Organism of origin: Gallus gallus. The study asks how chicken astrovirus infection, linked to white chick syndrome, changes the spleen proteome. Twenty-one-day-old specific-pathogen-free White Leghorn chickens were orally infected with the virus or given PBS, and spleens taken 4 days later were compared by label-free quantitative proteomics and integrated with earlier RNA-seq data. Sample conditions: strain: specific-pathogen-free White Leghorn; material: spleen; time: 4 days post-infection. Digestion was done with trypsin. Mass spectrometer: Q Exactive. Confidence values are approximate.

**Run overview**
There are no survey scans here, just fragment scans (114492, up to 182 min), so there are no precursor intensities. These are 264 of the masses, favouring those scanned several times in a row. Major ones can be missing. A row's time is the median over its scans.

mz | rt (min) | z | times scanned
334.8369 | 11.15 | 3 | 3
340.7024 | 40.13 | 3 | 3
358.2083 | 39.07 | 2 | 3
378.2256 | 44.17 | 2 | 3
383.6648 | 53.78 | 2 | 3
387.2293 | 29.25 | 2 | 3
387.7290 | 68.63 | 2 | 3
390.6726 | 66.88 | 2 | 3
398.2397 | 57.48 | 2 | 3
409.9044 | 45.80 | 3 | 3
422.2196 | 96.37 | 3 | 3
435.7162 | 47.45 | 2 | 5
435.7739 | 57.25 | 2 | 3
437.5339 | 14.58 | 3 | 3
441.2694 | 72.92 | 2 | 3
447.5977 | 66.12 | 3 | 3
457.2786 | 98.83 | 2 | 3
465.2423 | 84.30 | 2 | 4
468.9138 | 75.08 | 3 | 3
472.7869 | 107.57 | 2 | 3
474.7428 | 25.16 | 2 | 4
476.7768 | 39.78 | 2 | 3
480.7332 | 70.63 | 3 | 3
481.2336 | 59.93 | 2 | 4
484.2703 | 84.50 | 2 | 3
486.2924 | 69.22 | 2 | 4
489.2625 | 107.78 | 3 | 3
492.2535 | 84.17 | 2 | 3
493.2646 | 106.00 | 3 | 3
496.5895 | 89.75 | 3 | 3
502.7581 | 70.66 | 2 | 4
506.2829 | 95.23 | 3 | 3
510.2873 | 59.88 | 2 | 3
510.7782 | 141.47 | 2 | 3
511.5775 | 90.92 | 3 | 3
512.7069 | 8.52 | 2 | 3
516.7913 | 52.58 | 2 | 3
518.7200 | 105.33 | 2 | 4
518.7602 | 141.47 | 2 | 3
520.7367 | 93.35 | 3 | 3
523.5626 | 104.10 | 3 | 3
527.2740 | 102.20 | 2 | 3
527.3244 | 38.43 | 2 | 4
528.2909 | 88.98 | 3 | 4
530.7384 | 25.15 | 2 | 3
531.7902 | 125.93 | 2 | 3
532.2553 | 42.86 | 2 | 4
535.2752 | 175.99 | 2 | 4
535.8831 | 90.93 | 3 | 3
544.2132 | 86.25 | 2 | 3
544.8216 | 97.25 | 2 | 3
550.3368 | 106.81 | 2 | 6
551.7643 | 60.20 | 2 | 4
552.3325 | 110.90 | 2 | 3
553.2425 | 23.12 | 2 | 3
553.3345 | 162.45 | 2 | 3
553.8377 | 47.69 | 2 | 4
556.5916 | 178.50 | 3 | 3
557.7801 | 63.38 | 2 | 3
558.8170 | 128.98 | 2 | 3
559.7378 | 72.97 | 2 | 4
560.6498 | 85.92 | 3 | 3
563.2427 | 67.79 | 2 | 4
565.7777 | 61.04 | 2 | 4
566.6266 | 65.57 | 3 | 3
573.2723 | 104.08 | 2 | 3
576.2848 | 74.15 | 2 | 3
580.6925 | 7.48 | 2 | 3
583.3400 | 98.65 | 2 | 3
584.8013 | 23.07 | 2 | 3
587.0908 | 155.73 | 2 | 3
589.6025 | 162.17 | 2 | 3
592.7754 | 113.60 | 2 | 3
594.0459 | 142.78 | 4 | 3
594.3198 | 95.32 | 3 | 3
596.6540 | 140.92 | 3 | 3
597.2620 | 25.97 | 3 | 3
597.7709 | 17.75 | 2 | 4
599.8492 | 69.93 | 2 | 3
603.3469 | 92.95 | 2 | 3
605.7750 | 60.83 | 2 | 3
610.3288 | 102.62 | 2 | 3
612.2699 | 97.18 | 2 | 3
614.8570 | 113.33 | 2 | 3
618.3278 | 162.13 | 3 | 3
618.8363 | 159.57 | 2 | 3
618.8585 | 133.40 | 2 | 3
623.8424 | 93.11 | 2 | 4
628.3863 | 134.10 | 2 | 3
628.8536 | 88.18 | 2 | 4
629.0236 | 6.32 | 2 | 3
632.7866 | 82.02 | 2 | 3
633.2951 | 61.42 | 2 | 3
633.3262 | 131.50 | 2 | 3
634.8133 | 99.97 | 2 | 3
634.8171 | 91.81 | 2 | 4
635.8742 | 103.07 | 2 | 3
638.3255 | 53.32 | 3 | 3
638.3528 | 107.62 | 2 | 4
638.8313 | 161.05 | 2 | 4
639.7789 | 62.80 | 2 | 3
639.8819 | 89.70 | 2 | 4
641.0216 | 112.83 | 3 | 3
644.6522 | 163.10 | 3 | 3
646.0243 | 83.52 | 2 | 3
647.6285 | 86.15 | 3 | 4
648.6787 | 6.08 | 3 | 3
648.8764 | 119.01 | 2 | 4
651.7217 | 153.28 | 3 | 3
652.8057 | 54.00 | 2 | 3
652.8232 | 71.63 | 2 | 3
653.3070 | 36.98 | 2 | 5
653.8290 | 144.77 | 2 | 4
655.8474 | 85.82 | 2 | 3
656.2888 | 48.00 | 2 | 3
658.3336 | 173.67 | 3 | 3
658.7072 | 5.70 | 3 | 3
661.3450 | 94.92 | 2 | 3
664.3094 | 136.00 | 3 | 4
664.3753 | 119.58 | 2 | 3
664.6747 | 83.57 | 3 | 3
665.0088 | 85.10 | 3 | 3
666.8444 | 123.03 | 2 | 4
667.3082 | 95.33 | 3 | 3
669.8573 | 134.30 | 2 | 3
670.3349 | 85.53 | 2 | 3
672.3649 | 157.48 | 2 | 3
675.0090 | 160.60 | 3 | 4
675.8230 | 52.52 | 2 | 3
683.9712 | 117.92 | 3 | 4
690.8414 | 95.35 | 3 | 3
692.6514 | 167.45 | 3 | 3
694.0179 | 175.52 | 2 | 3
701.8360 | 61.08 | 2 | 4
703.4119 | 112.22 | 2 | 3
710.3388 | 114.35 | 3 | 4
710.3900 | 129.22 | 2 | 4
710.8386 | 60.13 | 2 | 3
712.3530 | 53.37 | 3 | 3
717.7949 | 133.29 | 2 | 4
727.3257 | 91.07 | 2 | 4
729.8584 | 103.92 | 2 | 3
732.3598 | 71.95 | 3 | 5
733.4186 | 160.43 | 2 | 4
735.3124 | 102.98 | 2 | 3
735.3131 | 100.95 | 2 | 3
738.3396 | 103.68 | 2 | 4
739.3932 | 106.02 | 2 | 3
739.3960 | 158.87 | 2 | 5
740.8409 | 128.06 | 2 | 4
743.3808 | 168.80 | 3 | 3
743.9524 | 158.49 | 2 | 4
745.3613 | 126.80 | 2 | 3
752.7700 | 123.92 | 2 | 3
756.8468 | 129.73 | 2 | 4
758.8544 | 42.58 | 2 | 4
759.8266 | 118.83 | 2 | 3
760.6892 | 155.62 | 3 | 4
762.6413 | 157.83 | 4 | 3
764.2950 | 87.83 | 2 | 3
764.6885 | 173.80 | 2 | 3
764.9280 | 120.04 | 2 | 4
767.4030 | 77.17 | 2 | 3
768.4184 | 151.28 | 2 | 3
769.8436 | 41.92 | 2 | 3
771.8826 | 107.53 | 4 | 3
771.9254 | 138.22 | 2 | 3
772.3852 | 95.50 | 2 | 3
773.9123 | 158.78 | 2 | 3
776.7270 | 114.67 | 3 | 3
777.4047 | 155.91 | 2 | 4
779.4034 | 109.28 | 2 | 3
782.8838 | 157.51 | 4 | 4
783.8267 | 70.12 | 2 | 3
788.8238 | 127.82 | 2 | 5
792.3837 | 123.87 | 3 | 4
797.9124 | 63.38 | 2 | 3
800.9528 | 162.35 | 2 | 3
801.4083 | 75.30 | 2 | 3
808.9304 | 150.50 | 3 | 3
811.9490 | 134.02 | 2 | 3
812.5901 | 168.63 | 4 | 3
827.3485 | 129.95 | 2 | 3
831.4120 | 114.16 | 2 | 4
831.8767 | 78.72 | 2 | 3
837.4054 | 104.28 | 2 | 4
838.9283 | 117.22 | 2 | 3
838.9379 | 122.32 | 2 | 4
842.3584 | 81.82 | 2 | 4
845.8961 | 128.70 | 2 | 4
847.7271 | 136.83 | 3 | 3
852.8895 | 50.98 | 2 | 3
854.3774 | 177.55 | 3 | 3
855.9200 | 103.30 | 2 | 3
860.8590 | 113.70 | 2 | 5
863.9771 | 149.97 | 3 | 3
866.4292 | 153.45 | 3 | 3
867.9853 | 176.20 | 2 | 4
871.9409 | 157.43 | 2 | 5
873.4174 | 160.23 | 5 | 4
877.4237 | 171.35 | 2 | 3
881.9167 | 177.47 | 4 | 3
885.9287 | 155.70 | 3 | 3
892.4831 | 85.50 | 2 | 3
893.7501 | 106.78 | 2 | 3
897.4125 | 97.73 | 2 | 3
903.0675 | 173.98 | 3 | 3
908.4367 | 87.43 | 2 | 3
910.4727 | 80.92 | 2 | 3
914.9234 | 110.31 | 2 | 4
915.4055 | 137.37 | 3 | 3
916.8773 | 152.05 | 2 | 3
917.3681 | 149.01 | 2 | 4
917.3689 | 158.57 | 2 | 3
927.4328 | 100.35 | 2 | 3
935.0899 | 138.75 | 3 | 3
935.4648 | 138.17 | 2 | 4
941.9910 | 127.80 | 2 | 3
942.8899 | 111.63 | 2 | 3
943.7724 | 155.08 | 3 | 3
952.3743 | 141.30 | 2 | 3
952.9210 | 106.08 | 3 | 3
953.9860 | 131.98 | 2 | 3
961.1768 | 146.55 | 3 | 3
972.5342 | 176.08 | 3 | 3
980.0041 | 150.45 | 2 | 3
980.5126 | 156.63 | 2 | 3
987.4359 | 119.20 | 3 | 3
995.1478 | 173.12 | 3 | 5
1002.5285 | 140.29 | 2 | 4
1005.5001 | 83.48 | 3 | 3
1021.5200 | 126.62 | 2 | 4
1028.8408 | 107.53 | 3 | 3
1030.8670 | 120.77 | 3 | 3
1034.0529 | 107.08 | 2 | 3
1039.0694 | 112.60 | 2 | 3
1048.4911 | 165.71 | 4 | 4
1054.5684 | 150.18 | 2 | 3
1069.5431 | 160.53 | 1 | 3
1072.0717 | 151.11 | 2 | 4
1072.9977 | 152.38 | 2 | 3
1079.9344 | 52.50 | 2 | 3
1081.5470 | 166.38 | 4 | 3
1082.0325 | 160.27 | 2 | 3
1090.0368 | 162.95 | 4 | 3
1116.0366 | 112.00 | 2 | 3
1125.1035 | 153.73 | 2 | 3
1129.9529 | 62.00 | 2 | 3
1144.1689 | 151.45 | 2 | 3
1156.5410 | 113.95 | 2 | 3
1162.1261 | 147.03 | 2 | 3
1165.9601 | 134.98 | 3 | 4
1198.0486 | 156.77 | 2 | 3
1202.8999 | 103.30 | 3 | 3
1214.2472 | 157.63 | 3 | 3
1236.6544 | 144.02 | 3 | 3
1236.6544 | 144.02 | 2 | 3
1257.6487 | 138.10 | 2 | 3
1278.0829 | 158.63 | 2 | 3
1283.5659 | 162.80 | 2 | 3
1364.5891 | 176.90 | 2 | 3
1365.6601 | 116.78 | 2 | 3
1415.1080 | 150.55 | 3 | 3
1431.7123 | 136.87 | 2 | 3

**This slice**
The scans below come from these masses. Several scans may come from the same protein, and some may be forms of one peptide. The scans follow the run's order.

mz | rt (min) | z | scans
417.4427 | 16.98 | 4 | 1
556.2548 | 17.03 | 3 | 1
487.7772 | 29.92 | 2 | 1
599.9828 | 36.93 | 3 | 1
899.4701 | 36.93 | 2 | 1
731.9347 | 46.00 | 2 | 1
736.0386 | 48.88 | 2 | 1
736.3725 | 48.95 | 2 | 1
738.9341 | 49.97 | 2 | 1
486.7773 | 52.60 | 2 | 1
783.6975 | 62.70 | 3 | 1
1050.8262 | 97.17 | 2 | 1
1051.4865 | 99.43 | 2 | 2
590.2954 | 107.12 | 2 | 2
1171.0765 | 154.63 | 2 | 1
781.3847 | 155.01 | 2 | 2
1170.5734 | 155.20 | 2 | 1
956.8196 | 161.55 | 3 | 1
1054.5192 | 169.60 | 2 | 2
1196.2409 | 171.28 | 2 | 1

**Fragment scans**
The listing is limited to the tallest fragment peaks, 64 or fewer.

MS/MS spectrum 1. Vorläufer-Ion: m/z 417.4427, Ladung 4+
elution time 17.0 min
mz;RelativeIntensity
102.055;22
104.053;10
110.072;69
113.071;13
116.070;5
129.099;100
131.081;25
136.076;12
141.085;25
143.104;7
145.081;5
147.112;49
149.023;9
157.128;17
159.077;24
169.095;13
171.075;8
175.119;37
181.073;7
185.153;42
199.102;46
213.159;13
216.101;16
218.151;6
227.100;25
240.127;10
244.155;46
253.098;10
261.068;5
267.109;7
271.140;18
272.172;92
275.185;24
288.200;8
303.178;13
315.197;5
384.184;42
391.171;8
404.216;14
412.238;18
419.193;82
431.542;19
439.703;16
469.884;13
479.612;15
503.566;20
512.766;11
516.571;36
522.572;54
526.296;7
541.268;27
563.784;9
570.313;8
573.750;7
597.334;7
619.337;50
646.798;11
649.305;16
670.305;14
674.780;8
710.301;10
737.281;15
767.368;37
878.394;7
Candidates:
- TGTDHMKEPEHEGAK	firm
Protein: PDZ and LIM domain 5 (PDLIM5, A0A8V0XGP3)
Identified fragments: 102.055 Imm-E; 104.053 Imm-M; 110.072 Imm-H; 131.081 a2; 147.112 y1; 159.077 b2; 218.151 y2; 271.140 y5^2+; 384.184 y7^2+; 404.216 y4; 431.542 y11^3+; 439.703 y8-H2O^2+; 469.884 y12^3+; 503.566 y13^3+; 512.766 y9^2+; 522.572 y14^3+; 541.268 y5; 646.798 y11^2+; 670.305 y6; 767.368 y7; 878.394 y8-H2O

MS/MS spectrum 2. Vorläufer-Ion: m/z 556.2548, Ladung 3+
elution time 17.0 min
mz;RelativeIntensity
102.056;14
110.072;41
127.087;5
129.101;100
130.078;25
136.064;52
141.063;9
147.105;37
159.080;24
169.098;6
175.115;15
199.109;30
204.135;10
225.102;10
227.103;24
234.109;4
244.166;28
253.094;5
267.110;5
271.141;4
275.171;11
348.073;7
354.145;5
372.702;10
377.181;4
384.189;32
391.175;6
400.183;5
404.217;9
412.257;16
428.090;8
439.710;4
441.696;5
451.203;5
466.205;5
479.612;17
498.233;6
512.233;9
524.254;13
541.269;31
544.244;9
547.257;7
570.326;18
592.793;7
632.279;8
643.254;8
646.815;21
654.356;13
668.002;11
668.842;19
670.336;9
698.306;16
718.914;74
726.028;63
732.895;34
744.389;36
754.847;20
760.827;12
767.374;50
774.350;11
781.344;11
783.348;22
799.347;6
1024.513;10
Same neutral mass as scan 1, at another charge and at about the same time. Shared peaks include that scan's y4, y5, y5^2+, y7 and y7^2+.
Candidates:
- TGTDHMKEPEHEGAK	firm
Protein: PDZ and LIM domain 5 (PDLIM5, A0A8V0XGP3)
Identified fragments: 102.056 Imm-E; 110.072 Imm-H; 271.141 y5^2+; 275.171 y3; 354.145 int(TDH); 384.189 y7^2+; 404.217 y4; 439.710 y8-H2O^2+; 441.696 b8-H2O^2+; 512.233 int(DHMK); 524.254 y5-NH3; 541.269 y5; 632.279 b11^2+; 643.254 b6; 646.815 y11^2+; 754.847 y13^2+; 760.827 b14^2+; 767.374 y7; 774.350 y14-H2O^2+; 783.348 y14^2+; 1024.513 y9

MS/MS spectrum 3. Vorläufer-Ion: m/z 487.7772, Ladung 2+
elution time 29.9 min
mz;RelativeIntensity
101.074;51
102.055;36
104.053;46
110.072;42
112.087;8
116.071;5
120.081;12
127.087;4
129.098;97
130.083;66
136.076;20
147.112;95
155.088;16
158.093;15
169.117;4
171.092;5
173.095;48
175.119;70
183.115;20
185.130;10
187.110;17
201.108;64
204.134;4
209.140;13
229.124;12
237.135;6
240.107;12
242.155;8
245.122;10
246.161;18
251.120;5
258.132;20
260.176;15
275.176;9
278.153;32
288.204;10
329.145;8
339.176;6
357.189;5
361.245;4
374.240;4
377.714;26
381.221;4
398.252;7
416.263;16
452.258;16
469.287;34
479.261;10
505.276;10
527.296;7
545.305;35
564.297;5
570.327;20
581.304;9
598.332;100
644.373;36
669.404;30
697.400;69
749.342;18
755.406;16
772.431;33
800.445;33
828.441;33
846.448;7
Candidates:
- RLQAEVMK	fair
Protein: Vesicle-associated membrane protein-associated protein A (VAPA, A0A8V0X9V1), if the peptide is right
Identified fragments: 102.055 Imm-E; 104.053 Imm-M; 112.087 Imm-R-NH3; 147.112 y1; 245.122 y4-NH3^2+; 278.153 y2; 381.221 b3-NH3; 398.252 b3; 452.258 b4-NH3; 469.287 b4; 479.261 precursor-NH3^2+; 581.304 b5-NH3; 598.332 b5; 669.404 a6; 697.400 b6; 800.445 a7; 828.441 b7
Likely interfering peptide: AEQVEQIR (2+), giving 175.119 y1; 288.204 y2; 329.145 b3; 416.263 y3; 545.305 y4; 644.373 y5; 772.431 y6

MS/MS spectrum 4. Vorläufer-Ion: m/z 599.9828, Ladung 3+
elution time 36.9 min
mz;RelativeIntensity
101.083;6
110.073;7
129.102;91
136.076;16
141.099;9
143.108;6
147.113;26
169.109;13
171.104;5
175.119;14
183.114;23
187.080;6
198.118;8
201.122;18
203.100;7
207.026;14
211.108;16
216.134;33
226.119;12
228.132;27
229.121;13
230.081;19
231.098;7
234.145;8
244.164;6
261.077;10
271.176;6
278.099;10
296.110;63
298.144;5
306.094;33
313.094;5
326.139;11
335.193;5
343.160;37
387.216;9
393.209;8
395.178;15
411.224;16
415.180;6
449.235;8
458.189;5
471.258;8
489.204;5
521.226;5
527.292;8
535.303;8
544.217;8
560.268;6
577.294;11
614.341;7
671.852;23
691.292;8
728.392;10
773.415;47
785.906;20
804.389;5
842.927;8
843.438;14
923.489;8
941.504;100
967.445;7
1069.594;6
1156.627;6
Candidates:
- LNDIDASKPAPVQNTSK	firm
Protein: Vesicle-associated membrane protein-associated protein A (VAPA, A0A8V0X9V1)
Identified fragments: 129.102 y1-H2O; 147.113 y1; 211.108 b2-NH3; 216.134 y2-H2O; 228.132 b2; 234.145 y2; 335.193 y3; 343.160 b3; 415.180 int(DIDA); 449.235 y4; 458.189 int(NDID); 471.258 y9^2+; 535.303 y10^2+; 560.268 y5-NH3; 577.294 y5; 614.341 y12^2+; 671.852 y13^2+; 728.392 y14^2+; 773.415 y7; 785.906 y15^2+; 842.927 y16^2+; 923.489 y9-H2O; 941.504 y9; 1069.594 y10; 1156.627 y11

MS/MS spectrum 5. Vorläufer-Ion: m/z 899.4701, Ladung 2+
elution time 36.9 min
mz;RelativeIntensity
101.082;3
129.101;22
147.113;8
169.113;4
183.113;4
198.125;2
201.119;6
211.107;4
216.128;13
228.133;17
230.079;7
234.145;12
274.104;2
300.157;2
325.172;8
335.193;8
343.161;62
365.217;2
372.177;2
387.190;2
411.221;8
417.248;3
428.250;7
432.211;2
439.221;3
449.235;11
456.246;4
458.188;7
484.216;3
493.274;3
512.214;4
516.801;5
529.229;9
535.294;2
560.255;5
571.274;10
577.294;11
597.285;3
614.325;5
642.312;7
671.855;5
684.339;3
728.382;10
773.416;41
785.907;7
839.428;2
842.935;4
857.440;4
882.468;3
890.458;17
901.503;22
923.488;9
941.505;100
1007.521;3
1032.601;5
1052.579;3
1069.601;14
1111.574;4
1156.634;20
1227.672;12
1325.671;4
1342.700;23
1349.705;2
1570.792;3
The same neutral mass as scan 4, in a different charge state and at about the same time. Recurring here: scan 4's y5, y7, y9, y10, y11, y13^2+, y15^2+ and y16^2+.
Candidates:
- LNDIDASKPAPVQNTSK	firm
Protein: Vesicle-associated membrane protein-associated protein A (VAPA, A0A8V0X9V1)
Identified fragments: 129.101 y1-H2O; 147.113 y1; 211.107 b2-NH3; 228.133 b2; 230.079 int(ND); 234.145 y2; 274.104 int(DAS); 300.157 int(IDA); 335.193 y3; 343.161 b3; 365.217 int(PAPV); 387.190 int(IDAS); 428.250 a4; 432.211 y4-NH3; 439.221 b4-NH3; 449.235 y4; 456.246 b4; 458.188 int(NDID); 493.274 int(PAPVQ); 571.274 b5; 577.294 y5; 642.312 b6; 671.855 y13^2+; 773.416 y7; 785.907 y15^2+; 839.428 b8-H2O; 842.935 y16^2+; 857.440 b8; 890.458 precursor-H2O^2+; 923.488 y9-H2O; 941.505 y9; 1007.521 b10-H2O; 1052.579 y10-NH3; 1069.601 y10; 1156.634 y11; 1227.672 y12; 1325.671 y13-NH3; 1342.700 y13; 1349.705 b13

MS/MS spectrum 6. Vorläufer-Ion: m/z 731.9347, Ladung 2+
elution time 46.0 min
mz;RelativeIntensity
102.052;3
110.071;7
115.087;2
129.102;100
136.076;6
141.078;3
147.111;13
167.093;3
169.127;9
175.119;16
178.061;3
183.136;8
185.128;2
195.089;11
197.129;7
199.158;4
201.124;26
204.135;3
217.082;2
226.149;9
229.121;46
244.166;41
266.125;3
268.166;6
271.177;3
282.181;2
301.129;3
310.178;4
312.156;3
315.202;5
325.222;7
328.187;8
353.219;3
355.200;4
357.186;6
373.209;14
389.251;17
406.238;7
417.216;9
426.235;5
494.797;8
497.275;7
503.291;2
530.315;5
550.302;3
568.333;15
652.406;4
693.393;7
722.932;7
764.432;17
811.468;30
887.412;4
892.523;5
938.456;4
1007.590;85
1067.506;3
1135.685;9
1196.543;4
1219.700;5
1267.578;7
Candidates:
- EVVKPVPVASAAAPK	firm
Protein: PDZ and LIM domain 5 (PDLIM5, A0A8V0XGP3)
Identified fragments: 129.102 y1-H2O; 147.111 y1; 197.129 int(PV); 201.124 a2; 229.121 b2; 244.166 y2; 268.166 int(PVA); 310.178 b3-H2O; 315.202 y3; 325.222 int(VKP); 328.187 b3; 355.200 int(PVAS); 406.238 y9^2+; 426.235 int(PVASA); 494.797 b10-H2O^2+; 497.275 int(PVASAA); 530.315 b11-H2O^2+; 652.406 b6; 722.932 precursor-H2O^2+; 811.468 y9; 892.523 y10-H2O; 1007.590 y11; 1135.685 y12; 1219.700 b13

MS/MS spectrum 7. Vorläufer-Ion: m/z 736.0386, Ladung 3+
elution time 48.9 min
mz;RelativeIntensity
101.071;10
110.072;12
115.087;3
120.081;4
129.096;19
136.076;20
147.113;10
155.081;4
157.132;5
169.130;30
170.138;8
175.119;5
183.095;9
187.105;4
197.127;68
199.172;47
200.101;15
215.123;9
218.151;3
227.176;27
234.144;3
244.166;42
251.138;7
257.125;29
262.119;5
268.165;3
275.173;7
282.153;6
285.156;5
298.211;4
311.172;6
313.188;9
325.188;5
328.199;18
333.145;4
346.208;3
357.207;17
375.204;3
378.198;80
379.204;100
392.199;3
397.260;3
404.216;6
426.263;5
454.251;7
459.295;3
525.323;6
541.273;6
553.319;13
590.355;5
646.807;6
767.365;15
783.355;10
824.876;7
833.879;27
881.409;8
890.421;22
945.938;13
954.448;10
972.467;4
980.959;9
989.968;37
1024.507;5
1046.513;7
Candidates:
- ILAQITGTDHMKEPEHEGAK via the M+1 peak	firm
Protein: PDZ and LIM domain 5 (PDLIM5, A0A8V0XGP3)
Identified fragments: 101.071 Imm-Q; 110.072 Imm-H; 147.113 y1; 218.151 y2; 227.176 b2; 275.173 y3; 298.211 b3; 313.188 int(LAQ); 404.216 y4; 541.273 y5; 646.807 y11^2+; 767.365 y7; 783.355 y14^2+; 824.876 y15-H2O^2+; 833.879 y15^2+; 881.409 y16-H2O^2+; 890.421 y16^2+; 945.938 y17-NH3^2+; 954.448 y17^2+; 980.959 y18-H2O^2+; 989.968 y18^2+; 1024.507 y9; 1046.513 y19^2+

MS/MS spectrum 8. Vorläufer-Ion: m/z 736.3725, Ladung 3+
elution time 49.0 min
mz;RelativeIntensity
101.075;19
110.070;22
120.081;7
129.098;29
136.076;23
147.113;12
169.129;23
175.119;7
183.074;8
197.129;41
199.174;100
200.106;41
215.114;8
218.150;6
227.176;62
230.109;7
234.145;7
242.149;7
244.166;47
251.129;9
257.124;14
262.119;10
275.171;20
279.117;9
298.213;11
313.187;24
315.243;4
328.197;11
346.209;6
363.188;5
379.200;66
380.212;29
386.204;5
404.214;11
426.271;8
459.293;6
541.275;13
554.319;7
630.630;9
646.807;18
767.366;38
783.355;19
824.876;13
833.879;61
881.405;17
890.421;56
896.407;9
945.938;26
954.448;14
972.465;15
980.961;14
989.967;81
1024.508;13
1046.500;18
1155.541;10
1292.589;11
Candidates:
- ILAQITGTDHMKEPEHEGAK via the M+2 peak	firm
Protein: PDZ and LIM domain 5 (PDLIM5, A0A8V0XGP3)
Identified fragments: 110.070 Imm-H; 147.113 y1; 218.150 y2; 227.176 b2; 242.149 int(QI); 275.171 y3; 298.213 b3; 313.187 int(LAQ); 386.204 y4-H2O; 404.214 y4; 426.271 b4; 541.275 y5; 646.807 y11^2+; 767.366 y7; 783.355 y14^2+; 824.876 y15-H2O^2+; 833.879 y15^2+; 890.421 y16^2+; 896.407 y8; 945.938 y17-NH3^2+; 954.448 y17^2+; 980.961 y18-H2O^2+; 989.967 y18^2+; 1024.508 y9; 1155.541 y10

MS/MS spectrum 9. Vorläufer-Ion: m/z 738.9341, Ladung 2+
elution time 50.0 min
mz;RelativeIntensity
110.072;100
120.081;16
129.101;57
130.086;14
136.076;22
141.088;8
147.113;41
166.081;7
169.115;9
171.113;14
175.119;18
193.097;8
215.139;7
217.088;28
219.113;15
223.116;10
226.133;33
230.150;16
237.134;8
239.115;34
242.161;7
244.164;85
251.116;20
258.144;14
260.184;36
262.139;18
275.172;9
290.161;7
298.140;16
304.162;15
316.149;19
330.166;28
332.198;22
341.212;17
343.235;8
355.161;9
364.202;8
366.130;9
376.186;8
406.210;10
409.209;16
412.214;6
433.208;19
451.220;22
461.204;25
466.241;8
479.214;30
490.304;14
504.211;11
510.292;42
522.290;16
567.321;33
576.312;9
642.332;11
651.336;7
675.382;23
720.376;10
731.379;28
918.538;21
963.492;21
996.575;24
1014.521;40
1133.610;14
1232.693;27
Candidates:
- VASATKPDIIHVPK via the M+1 peak	firm
Protein: PDZ and LIM domain 5 (PDLIM5, A0A8V0XGP3)
Identified fragments: 110.072 Imm-H; 129.101 y1-H2O; 130.086 y1-NH3; 147.113 y1; 171.113 b2; 230.150 a3; 244.164 y2; 258.144 b3; 343.235 y3; 412.214 b5-H2O; 567.321 b11^2+; 576.312 int(PDIIH); 675.382 int(PDIIHV); 918.538 y8; 996.575 b10; 1133.610 b11; 1232.693 b12

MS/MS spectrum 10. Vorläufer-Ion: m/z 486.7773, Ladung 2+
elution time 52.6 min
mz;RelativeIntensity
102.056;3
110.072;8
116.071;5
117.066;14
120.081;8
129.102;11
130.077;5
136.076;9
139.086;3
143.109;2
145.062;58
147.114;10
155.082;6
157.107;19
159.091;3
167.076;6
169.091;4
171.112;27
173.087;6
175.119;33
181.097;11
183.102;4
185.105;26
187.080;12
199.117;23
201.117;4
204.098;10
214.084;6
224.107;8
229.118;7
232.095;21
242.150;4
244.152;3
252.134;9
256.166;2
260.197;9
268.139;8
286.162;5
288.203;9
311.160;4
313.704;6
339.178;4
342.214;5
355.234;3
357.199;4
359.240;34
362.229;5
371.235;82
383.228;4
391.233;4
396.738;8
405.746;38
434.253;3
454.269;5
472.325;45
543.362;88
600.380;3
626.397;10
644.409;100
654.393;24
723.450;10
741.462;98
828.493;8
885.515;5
Candidates:
- SGSPTALALR	firm
Protein: Vesicle-associated membrane protein-associated protein A (VAPA, A0A8V0X9V1)
Identified fragments: 117.066 a2; 145.062 b2; 157.107 y1-H2O; 175.119 y1; 204.098 a3; 214.084 b3-H2O; 232.095 b3; 256.166 int(ALA); 288.203 y2; 313.704 y6-H2O^2+; 342.214 y3-NH3; 359.240 y3; 362.229 y7-H2O^2+; 371.235 y7^2+; 383.228 int(PTAL); 405.746 y8-H2O^2+; 434.253 y9-H2O^2+; 454.269 int(PTALA); 472.325 y4; 543.362 y5; 626.397 y6-H2O; 644.409 y6; 723.450 y7-H2O; 741.462 y7; 828.493 y8; 885.515 y9

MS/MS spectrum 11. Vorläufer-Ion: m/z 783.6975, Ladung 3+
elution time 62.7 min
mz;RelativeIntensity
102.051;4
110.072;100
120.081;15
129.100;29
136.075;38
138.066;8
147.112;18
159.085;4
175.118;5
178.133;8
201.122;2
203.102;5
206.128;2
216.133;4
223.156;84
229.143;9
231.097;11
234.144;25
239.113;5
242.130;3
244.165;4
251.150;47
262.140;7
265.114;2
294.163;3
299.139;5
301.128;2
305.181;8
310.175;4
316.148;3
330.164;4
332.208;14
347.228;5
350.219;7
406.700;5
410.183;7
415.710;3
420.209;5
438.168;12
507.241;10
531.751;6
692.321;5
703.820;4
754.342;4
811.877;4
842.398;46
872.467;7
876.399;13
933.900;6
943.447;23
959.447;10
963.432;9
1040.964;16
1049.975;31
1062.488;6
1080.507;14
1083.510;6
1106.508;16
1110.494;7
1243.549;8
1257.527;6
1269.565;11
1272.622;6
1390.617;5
Candidates:
- HIVDTYTEFYHTPTHSDASK	firm
Protein: PDZ and LIM domain 5 (PDLIM5, A0A8V0XGP3)
Identified fragments: 110.072 Imm-H; 120.081 Imm-F; 136.075 Imm-Y; 147.112 y1; 203.102 int(TE-CO); 216.133 y2-H2O; 223.156 a2; 231.097 int(TE); 234.144 y2; 239.113 int(HT); 251.150 b2; 301.128 int(YH); 305.181 y3; 316.148 int(VDT); 332.208 b3-H2O; 350.219 b3; 406.700 b7-H2O^2+; 415.710 b7^2+; 420.209 y4; 507.241 y5; 531.751 y10-H2O^2+; 703.820 b11^2+; 754.342 b12^2+; 842.398 y8; 933.900 y16-H2O^2+; 943.447 y9; 959.447 b8; 1040.964 y18-H2O^2+; 1049.975 y18^2+; 1062.488 y10-H2O; 1080.507 y10; 1106.508 b9; 1243.549 y11; 1269.565 b10; 1390.617 y12

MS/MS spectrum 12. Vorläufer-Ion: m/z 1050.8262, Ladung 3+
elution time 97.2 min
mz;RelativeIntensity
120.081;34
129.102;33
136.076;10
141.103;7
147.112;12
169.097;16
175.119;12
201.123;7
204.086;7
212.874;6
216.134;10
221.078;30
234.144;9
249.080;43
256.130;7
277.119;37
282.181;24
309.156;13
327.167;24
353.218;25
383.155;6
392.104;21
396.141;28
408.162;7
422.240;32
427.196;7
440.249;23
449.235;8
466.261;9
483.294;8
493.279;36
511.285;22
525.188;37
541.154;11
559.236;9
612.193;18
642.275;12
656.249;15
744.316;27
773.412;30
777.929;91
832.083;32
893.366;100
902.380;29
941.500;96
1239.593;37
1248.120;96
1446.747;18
Against scan 4, this peptide measures about 1352.53 Da heavier. Shared peaks include scan 4's y1, y2, y4, y7 and y9.
Candidates:
- C[Methylthio]VFEMPNENDKLNDIDASKPAPVQNTSK	good
Protein: Vesicle-associated membrane protein-associated protein A (VAPA, A0A8V0X9V1)
Identified fragments: 120.081 Imm-F; 129.102 y1-H2O; 147.112 y1; 216.134 y2-H2O; 221.078 a2; 234.144 y2; 396.141 b3; 449.235 y4; 493.279 int(PAPVQ); 525.188 b4; 773.412 y7; 941.500 y9; 1248.120 y23^2+

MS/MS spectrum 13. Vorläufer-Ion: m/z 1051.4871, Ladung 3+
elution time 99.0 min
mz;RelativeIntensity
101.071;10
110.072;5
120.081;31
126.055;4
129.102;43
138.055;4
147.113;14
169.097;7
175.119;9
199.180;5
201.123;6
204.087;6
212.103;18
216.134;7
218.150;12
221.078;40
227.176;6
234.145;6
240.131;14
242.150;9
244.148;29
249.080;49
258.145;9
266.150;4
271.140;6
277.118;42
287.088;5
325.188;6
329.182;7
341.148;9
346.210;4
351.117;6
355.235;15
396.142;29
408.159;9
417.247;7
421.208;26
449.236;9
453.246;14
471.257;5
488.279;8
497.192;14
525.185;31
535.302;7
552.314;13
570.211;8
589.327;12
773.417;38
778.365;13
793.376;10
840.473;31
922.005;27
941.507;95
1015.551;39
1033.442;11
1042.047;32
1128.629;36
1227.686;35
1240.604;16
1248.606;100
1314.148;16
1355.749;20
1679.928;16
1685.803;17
Candidates:
- C[Methylthio]VFEMPNENDKLN[Deamidated]DIDASKPAPVQNTSK via the M+1 peak	speculative
- C[Methylthio]VFEMPN[Deamidated]ENDKLNDIDASKPAPVQNTSK via the M+1 peak	speculative
- C[Methylthio]VFEMPNEN[Deamidated]DKLNDIDASKPAPVQNTSK via the M+1 peak	speculative
Protein: Vesicle-associated membrane protein-associated protein A (VAPA, A0A8V0X9V1)
Identified fragments under the best match: 101.071 Imm-Q; 120.081 Imm-F; 129.102 y1-H2O; 147.113 y1; 169.097 int(PA); 212.103 int(PN); 216.134 y2-H2O; 221.078 a2; 234.145 y2; 266.150 int(PAP); 277.118 int(FE); 325.188 int(PVQ); 341.148 int(PNE); 396.142 b3; 408.159 int(FEM); 449.236 y4; 471.257 y9^2+; 497.192 a4; 525.185 b4; 535.302 y10^2+; 773.417 y7; 941.507 y9; 1248.606 y23^2+; 1314.148 y24^2+

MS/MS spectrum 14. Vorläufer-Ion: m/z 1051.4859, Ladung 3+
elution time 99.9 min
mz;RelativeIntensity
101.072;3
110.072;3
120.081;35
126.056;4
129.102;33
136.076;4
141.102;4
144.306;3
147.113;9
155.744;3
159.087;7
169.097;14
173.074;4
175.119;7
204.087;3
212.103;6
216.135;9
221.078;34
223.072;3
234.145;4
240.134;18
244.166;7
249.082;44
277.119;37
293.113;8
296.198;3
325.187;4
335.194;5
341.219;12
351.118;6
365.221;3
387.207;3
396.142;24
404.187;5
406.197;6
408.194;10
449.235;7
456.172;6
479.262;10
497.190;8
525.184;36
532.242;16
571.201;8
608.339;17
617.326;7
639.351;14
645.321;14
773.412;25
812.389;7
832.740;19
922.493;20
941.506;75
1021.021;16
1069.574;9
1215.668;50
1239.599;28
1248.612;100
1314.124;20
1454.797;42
Candidates:
- C[Methylthio]VFEMPNEN[Deamidated]DKLNDIDASKPAPVQNTSK via the M+1 peak	tentative
- C[Methylthio]VFEMPN[Deamidated]ENDKLNDIDASKPAPVQNTSK via the M+1 peak	speculative
- C[Methylthio]VFEMPNENDKLN[Deamidated]DIDASKPAPVQNTSK via the M+1 peak	speculative
Protein: Vesicle-associated membrane protein-associated protein A (VAPA, A0A8V0X9V1)
Identified fragments under the best match: 101.072 Imm-Q; 120.081 Imm-F; 129.102 y1-H2O; 141.102 int(PA-CO); 147.113 y1; 169.097 int(PA); 212.103 int(PN); 216.135 y2-H2O; 221.078 a2; 234.145 y2; 277.119 int(FE); 325.187 int(PVQ); 335.194 y3; 387.207 y7^2+; 396.142 b3; 449.235 y4; 456.172 int(PNEN[Deamidated]); 497.190 a4; 525.184 b4; 571.201 int(PNEN[Deamidated]D); 773.412 y7; 941.506 y9; 1021.021 y19^2+; 1239.599 y23-H2O^2+; 1248.612 y23^2+; 1314.124 y24^2+

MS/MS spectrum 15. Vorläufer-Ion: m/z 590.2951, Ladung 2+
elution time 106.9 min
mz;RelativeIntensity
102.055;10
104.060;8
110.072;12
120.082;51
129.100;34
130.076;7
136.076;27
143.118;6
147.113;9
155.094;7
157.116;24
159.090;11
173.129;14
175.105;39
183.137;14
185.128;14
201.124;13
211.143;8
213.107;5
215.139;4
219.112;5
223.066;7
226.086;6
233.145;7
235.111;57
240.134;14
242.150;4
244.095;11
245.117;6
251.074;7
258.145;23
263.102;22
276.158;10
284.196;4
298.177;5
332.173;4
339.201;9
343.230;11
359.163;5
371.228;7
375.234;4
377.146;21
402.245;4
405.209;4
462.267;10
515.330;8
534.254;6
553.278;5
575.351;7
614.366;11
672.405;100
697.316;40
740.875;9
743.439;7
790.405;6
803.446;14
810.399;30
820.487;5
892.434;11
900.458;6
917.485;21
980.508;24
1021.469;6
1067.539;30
Candidates:
- DFNMPLSISR	firm
Protein: PDZ and LIM domain 5 (PDLIM5, A0A8V0XGP3)
Identified fragments: 120.082 Imm-F; 235.111 a2; 263.102 b2; 298.177 int(PLS); 375.234 y3; 377.146 b3; 462.267 y4; 575.351 y5; 672.405 y6; 803.446 y7; 900.458 y8-NH3; 917.485 y8
Likely interfering peptide: ISGLIYEETR (2+), giving 201.124 b2; 258.145 b3; 371.228 b4; 405.209 y3; 534.254 y4; 697.316 y5; 810.399 y6; 980.508 y8; 1067.539 y9

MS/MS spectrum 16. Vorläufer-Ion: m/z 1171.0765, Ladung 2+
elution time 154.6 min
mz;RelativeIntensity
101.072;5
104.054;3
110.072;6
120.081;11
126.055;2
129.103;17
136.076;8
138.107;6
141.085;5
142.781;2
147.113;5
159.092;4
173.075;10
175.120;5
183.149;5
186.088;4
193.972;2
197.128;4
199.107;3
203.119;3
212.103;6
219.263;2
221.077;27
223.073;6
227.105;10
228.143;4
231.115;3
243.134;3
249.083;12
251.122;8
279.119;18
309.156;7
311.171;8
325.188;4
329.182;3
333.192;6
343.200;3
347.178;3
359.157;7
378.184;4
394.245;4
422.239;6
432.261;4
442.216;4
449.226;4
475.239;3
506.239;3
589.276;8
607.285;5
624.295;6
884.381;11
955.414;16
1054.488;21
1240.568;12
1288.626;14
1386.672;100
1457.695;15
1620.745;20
Candidates:
- FMVQTIYAPPNISDMEAVWK via the M+1 peak	firm
Protein: Vesicle-associated membrane protein-associated protein A (VAPA, A0A8V0X9V1)
Identified fragments: 101.072 Imm-Q; 104.054 Imm-M; 120.081 Imm-F; 129.103 y1-H2O; 136.076 Imm-Y; 147.113 y1; 159.092 Imm-W; 212.103 int(PN); 231.115 int(MV); 251.122 a2; 279.119 b2; 309.156 int(PPN); 311.171 int(VQT-H2O); 325.188 int(PNI); 329.182 int(VQT); 333.192 y2; 378.184 b3; 422.239 int(PPNI); 432.261 y3; 506.239 b4; 589.276 b5-H2O; 607.285 b5; 624.295 int(PPNISD); 1386.672 y12; 1457.695 y13; 1620.745 y14

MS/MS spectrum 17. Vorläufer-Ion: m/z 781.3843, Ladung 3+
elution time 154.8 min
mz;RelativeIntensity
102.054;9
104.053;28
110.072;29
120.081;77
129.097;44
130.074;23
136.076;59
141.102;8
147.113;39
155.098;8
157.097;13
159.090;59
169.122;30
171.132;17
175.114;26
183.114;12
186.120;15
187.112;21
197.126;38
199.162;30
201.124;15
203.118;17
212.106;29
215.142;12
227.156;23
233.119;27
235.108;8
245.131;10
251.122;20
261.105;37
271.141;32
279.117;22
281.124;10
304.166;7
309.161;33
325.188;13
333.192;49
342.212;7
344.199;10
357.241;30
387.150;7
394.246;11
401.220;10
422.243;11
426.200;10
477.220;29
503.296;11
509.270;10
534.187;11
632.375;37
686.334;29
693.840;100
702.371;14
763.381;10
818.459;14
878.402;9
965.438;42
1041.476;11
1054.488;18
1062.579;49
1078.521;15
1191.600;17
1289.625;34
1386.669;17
Candidates:
- FMVQTIYAPPNISDMEAVWK via the M+2 peak	firm
Protein: Vesicle-associated membrane protein-associated protein A (VAPA, A0A8V0X9V1)
Identified fragments: 102.054 Imm-E; 104.053 Imm-M; 120.081 Imm-F; 136.076 Imm-Y; 147.113 y1; 159.090 Imm-W; 183.114 int(IS-H2O); 201.124 int(IS); 235.108 int(YA); 251.122 a2; 261.105 b2-H2O; 279.117 b2; 325.188 int(PNI); 333.192 y2; 422.243 int(PPNI); 503.296 y4; 509.270 int(PPNIS); 693.840 y12^2+; 702.371 b6-H2O; 763.381 y6; 878.402 y7; 965.438 y8; 1078.521 y9; 1289.625 y11; 1386.669 y12

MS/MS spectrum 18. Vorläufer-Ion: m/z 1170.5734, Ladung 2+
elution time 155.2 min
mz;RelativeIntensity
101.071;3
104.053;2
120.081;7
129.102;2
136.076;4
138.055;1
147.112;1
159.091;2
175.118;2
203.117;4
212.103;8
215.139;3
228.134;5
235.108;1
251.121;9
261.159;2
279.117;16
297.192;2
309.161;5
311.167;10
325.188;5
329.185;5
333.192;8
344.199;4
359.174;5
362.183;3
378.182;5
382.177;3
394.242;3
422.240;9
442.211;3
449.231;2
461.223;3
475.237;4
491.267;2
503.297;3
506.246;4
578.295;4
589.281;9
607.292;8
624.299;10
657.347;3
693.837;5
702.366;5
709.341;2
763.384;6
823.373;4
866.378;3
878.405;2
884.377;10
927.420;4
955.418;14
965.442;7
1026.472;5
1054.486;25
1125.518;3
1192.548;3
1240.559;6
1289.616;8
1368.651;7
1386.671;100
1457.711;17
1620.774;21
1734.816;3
Candidates:
- FMVQTIYAPPNISDMEAVWK	firm
Protein: Vesicle-associated membrane protein-associated protein A (VAPA, A0A8V0X9V1)
Identified fragments: 101.071 Imm-Q; 104.053 Imm-M; 120.081 Imm-F; 129.102 y1-H2O; 136.076 Imm-Y; 147.112 y1; 159.091 Imm-W; 212.103 int(PN); 215.139 int(TI); 228.134 int(VQ); 235.108 int(YA); 251.121 a2; 279.117 b2; 325.188 int(PNI); 329.185 int(VQT); 333.192 y2; 359.174 int(MVQ); 378.182 b3; 422.240 int(PPNI); 503.297 y4; 506.246 b4; 589.281 b5-H2O; 607.292 b5; 624.299 int(PPNISD); 693.837 y12^2+; 702.366 b6-H2O; 763.384 y6; 878.405 y7; 965.442 y8; 1192.548 y10; 1289.616 y11; 1368.651 y12-H2O; 1386.671 y12; 1457.711 y13; 1620.774 y14

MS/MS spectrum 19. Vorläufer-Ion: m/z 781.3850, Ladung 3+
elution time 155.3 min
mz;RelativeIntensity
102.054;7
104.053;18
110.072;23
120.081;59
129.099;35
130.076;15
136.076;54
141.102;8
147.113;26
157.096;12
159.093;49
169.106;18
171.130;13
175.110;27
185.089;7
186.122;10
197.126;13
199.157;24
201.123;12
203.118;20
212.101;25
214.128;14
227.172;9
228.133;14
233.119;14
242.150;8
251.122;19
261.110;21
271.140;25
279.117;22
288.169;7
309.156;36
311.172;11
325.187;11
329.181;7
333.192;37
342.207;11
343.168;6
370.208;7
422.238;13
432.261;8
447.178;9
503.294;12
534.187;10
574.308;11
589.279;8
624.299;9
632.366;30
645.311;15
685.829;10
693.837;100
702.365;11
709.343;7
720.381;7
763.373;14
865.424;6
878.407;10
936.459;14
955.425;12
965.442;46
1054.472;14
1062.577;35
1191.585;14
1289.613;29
Candidates:
- FMVQTIYAPPNISDMEAVWK via the M+2 peak	firm
Protein: Vesicle-associated membrane protein-associated protein A (VAPA, A0A8V0X9V1)
Identified fragments: 102.054 Imm-E; 104.053 Imm-M; 120.081 Imm-F; 136.076 Imm-Y; 147.113 y1; 159.093 Imm-W; 201.123 int(IS); 212.101 int(PN); 228.133 int(VQ); 251.122 a2; 261.110 b2-H2O; 279.117 b2; 309.156 int(PPN); 311.172 int(VQT-H2O); 325.187 int(PNI); 329.181 int(VQT); 333.192 y2; 422.238 int(PPNI); 432.261 y3; 503.294 y4; 589.279 b5-H2O; 624.299 int(PPNISD); 645.311 y11^2+; 693.837 y12^2+; 702.365 b6-H2O; 720.381 b6; 763.373 y6; 865.424 b7-H2O; 878.407 y7; 936.459 b8-H2O; 965.442 y8; 1289.613 y11

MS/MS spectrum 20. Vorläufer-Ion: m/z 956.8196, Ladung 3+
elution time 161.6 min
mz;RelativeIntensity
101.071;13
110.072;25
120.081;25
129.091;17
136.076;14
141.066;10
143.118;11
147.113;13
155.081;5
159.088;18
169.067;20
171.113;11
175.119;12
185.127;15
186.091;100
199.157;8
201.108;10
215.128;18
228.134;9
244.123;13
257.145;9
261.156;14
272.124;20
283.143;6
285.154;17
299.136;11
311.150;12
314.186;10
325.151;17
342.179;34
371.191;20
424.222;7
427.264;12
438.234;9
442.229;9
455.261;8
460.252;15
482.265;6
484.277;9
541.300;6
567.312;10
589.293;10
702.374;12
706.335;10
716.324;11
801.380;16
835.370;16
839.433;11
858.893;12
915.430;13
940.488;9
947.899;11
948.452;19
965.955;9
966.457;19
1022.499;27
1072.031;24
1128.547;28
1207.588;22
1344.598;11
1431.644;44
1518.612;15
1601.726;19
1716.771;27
Candidates:
- ANVGIGDVVLTIDGISTDGMTHLEAQNK	firm
Protein: PDZ and LIM domain 5 (PDLIM5, A0A8V0XGP3)
Identified fragments: 101.071 Imm-Q; 110.072 Imm-H; 143.118 int(GI-CO); 147.113 y1; 171.113 int(GI); 186.091 b2; 228.134 int(GIG); 261.156 y2; 272.124 int(GDV); 285.154 b3; 325.151 b4-NH3; 342.179 b4; 371.191 int(GDVV); 427.264 a5; 438.234 b5-NH3; 442.229 int(LEAQ); 455.261 b5; 460.252 y4; 589.293 y5; 702.374 y6; 716.324 y13^2+; 801.380 y15^2+; 839.433 y7; 858.893 y16^2+; 915.430 y17^2+; 940.488 y8; 965.955 y18^2+; 966.457 y18^2+ isotope; 1022.499 y19^2+; 1072.031 y20^2+; 1128.547 y10; 1207.588 y23^2+; 1344.598 y12; 1431.644 y13; 1716.771 y16

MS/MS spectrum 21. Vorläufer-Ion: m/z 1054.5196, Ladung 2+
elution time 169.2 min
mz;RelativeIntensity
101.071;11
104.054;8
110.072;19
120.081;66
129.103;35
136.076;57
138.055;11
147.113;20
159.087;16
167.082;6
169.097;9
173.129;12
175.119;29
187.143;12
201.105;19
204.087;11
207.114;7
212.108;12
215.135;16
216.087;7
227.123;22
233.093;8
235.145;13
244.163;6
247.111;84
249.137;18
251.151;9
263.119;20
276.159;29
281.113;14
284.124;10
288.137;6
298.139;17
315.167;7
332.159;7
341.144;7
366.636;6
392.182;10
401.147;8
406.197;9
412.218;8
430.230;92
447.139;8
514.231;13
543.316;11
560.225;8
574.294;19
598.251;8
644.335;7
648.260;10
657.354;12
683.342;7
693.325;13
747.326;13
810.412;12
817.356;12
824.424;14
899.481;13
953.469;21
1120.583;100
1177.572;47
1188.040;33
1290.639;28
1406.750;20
Candidates: none found

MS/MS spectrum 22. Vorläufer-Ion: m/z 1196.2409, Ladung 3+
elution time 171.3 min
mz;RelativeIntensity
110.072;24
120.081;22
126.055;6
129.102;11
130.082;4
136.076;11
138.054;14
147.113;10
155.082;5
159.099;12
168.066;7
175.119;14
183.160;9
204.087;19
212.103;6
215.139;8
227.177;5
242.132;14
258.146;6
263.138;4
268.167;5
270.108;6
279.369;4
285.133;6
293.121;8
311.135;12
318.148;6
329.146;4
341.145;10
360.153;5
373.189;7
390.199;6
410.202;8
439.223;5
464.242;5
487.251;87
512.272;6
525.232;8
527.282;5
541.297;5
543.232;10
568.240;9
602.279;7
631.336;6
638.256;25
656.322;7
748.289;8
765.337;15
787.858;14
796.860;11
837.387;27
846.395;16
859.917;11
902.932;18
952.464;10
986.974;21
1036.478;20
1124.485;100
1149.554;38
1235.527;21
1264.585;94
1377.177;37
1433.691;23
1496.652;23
Candidates:
- YC[Methylthio]VRPNSGIIDPGSSVIVSVMLQPFDYDPNEK via the M+1 peak	good
Protein: Vesicle-associated membrane protein-associated protein A (VAPA, A0A8V0X9V1)
Identified fragments: 120.081 Imm-F; 129.102 y1-H2O; 136.076 Imm-Y; 147.113 y1; 155.082 int(PG); 212.103 int(PN); 227.177 int(II); 258.146 y2-H2O; 270.108 int(DPG); 318.148 int(SVM); 329.146 int(PGSS); 341.145 int(PNE); 360.153 int(PFD); 373.189 int(MLQ); 390.199 y3; 487.251 y4; 541.297 int(PGSSVI); 568.240 b4; 602.279 y5; 765.337 y6; 787.858 b15-H2O^2+; 796.860 b15^2+; 837.387 b16-H2O^2+; 846.395 b16^2+; 902.932 b17^2+; 952.464 b18^2+; 986.974 b19-H2O^2+; 1036.478 b9; 1124.485 y9; 1149.554 b10; 1235.527 y10-NH3; 1264.585 b11; 1496.652 y12

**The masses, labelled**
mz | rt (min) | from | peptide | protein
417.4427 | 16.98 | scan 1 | TGTDHMKEPEHEGAK | PDLIM5
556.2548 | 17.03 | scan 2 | TGTDHMKEPEHEGAK | PDLIM5
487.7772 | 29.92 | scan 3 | RLQAEVMK (uncertain) | VAPA, if the peptide is right
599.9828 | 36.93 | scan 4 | LNDIDASKPAPVQNTSK | VAPA
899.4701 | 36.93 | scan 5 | LNDIDASKPAPVQNTSK | VAPA
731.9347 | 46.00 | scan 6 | EVVKPVPVASAAAPK | PDLIM5
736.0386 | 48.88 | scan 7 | ILAQITGTDHMKEPEHEGAK via the M+1 peak | PDLIM5
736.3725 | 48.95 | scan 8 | ILAQITGTDHMKEPEHEGAK via the M+2 peak | PDLIM5
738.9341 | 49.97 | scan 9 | VASATKPDIIHVPK via the M+1 peak | PDLIM5
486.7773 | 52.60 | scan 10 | SGSPTALALR | VAPA
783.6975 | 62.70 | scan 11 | HIVDTYTEFYHTPTHSDASK | PDLIM5
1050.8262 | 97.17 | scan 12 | C[Methylthio]VFEMPNENDKLNDIDASKPAPVQNTSK | VAPA
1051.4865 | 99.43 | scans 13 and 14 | C[Methylthio]VFEMPNEN[Deamidated]DKLNDIDASKPAPVQNTSK via the M+1 peak (uncertain) | VAPA
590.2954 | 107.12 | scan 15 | DFNMPLSISR | PDLIM5
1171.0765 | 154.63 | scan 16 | FMVQTIYAPPNISDMEAVWK via the M+1 peak | VAPA
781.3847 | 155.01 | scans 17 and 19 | FMVQTIYAPPNISDMEAVWK via the M+2 peak | VAPA
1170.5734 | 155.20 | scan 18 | FMVQTIYAPPNISDMEAVWK | VAPA
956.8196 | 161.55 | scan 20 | ANVGIGDVVLTIDGISTDGMTHLEAQNK | PDLIM5
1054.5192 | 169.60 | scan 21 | unknown | -
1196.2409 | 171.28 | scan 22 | YC[Methylthio]VRPNSGIIDPGSSVIVSVMLQPFDYDPNEK via the M+1 peak | VAPA

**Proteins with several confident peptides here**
- Scans 1, 2, 6, 7, 8, 9, 11, 15 and 20: 7 peptides of PDZ and LIM domain 5 (PDLIM5, A0A8V0XGP3). These scans cover residues 23-32, 42-69, 84-97, 102-116, 247-266 and 290-309 of its 342 residues.
- Scans 4, 5, 10, 12, 13, 14, 16, 17, 18, 19 and 22: 5 peptides of Vesicle-associated membrane protein-associated protein A (VAPA, A0A8V0X9V1). These scans cover residues 97-128, 133-152, 166-193 and 251-260 of its 288 residues. Scan 3 may belong here too.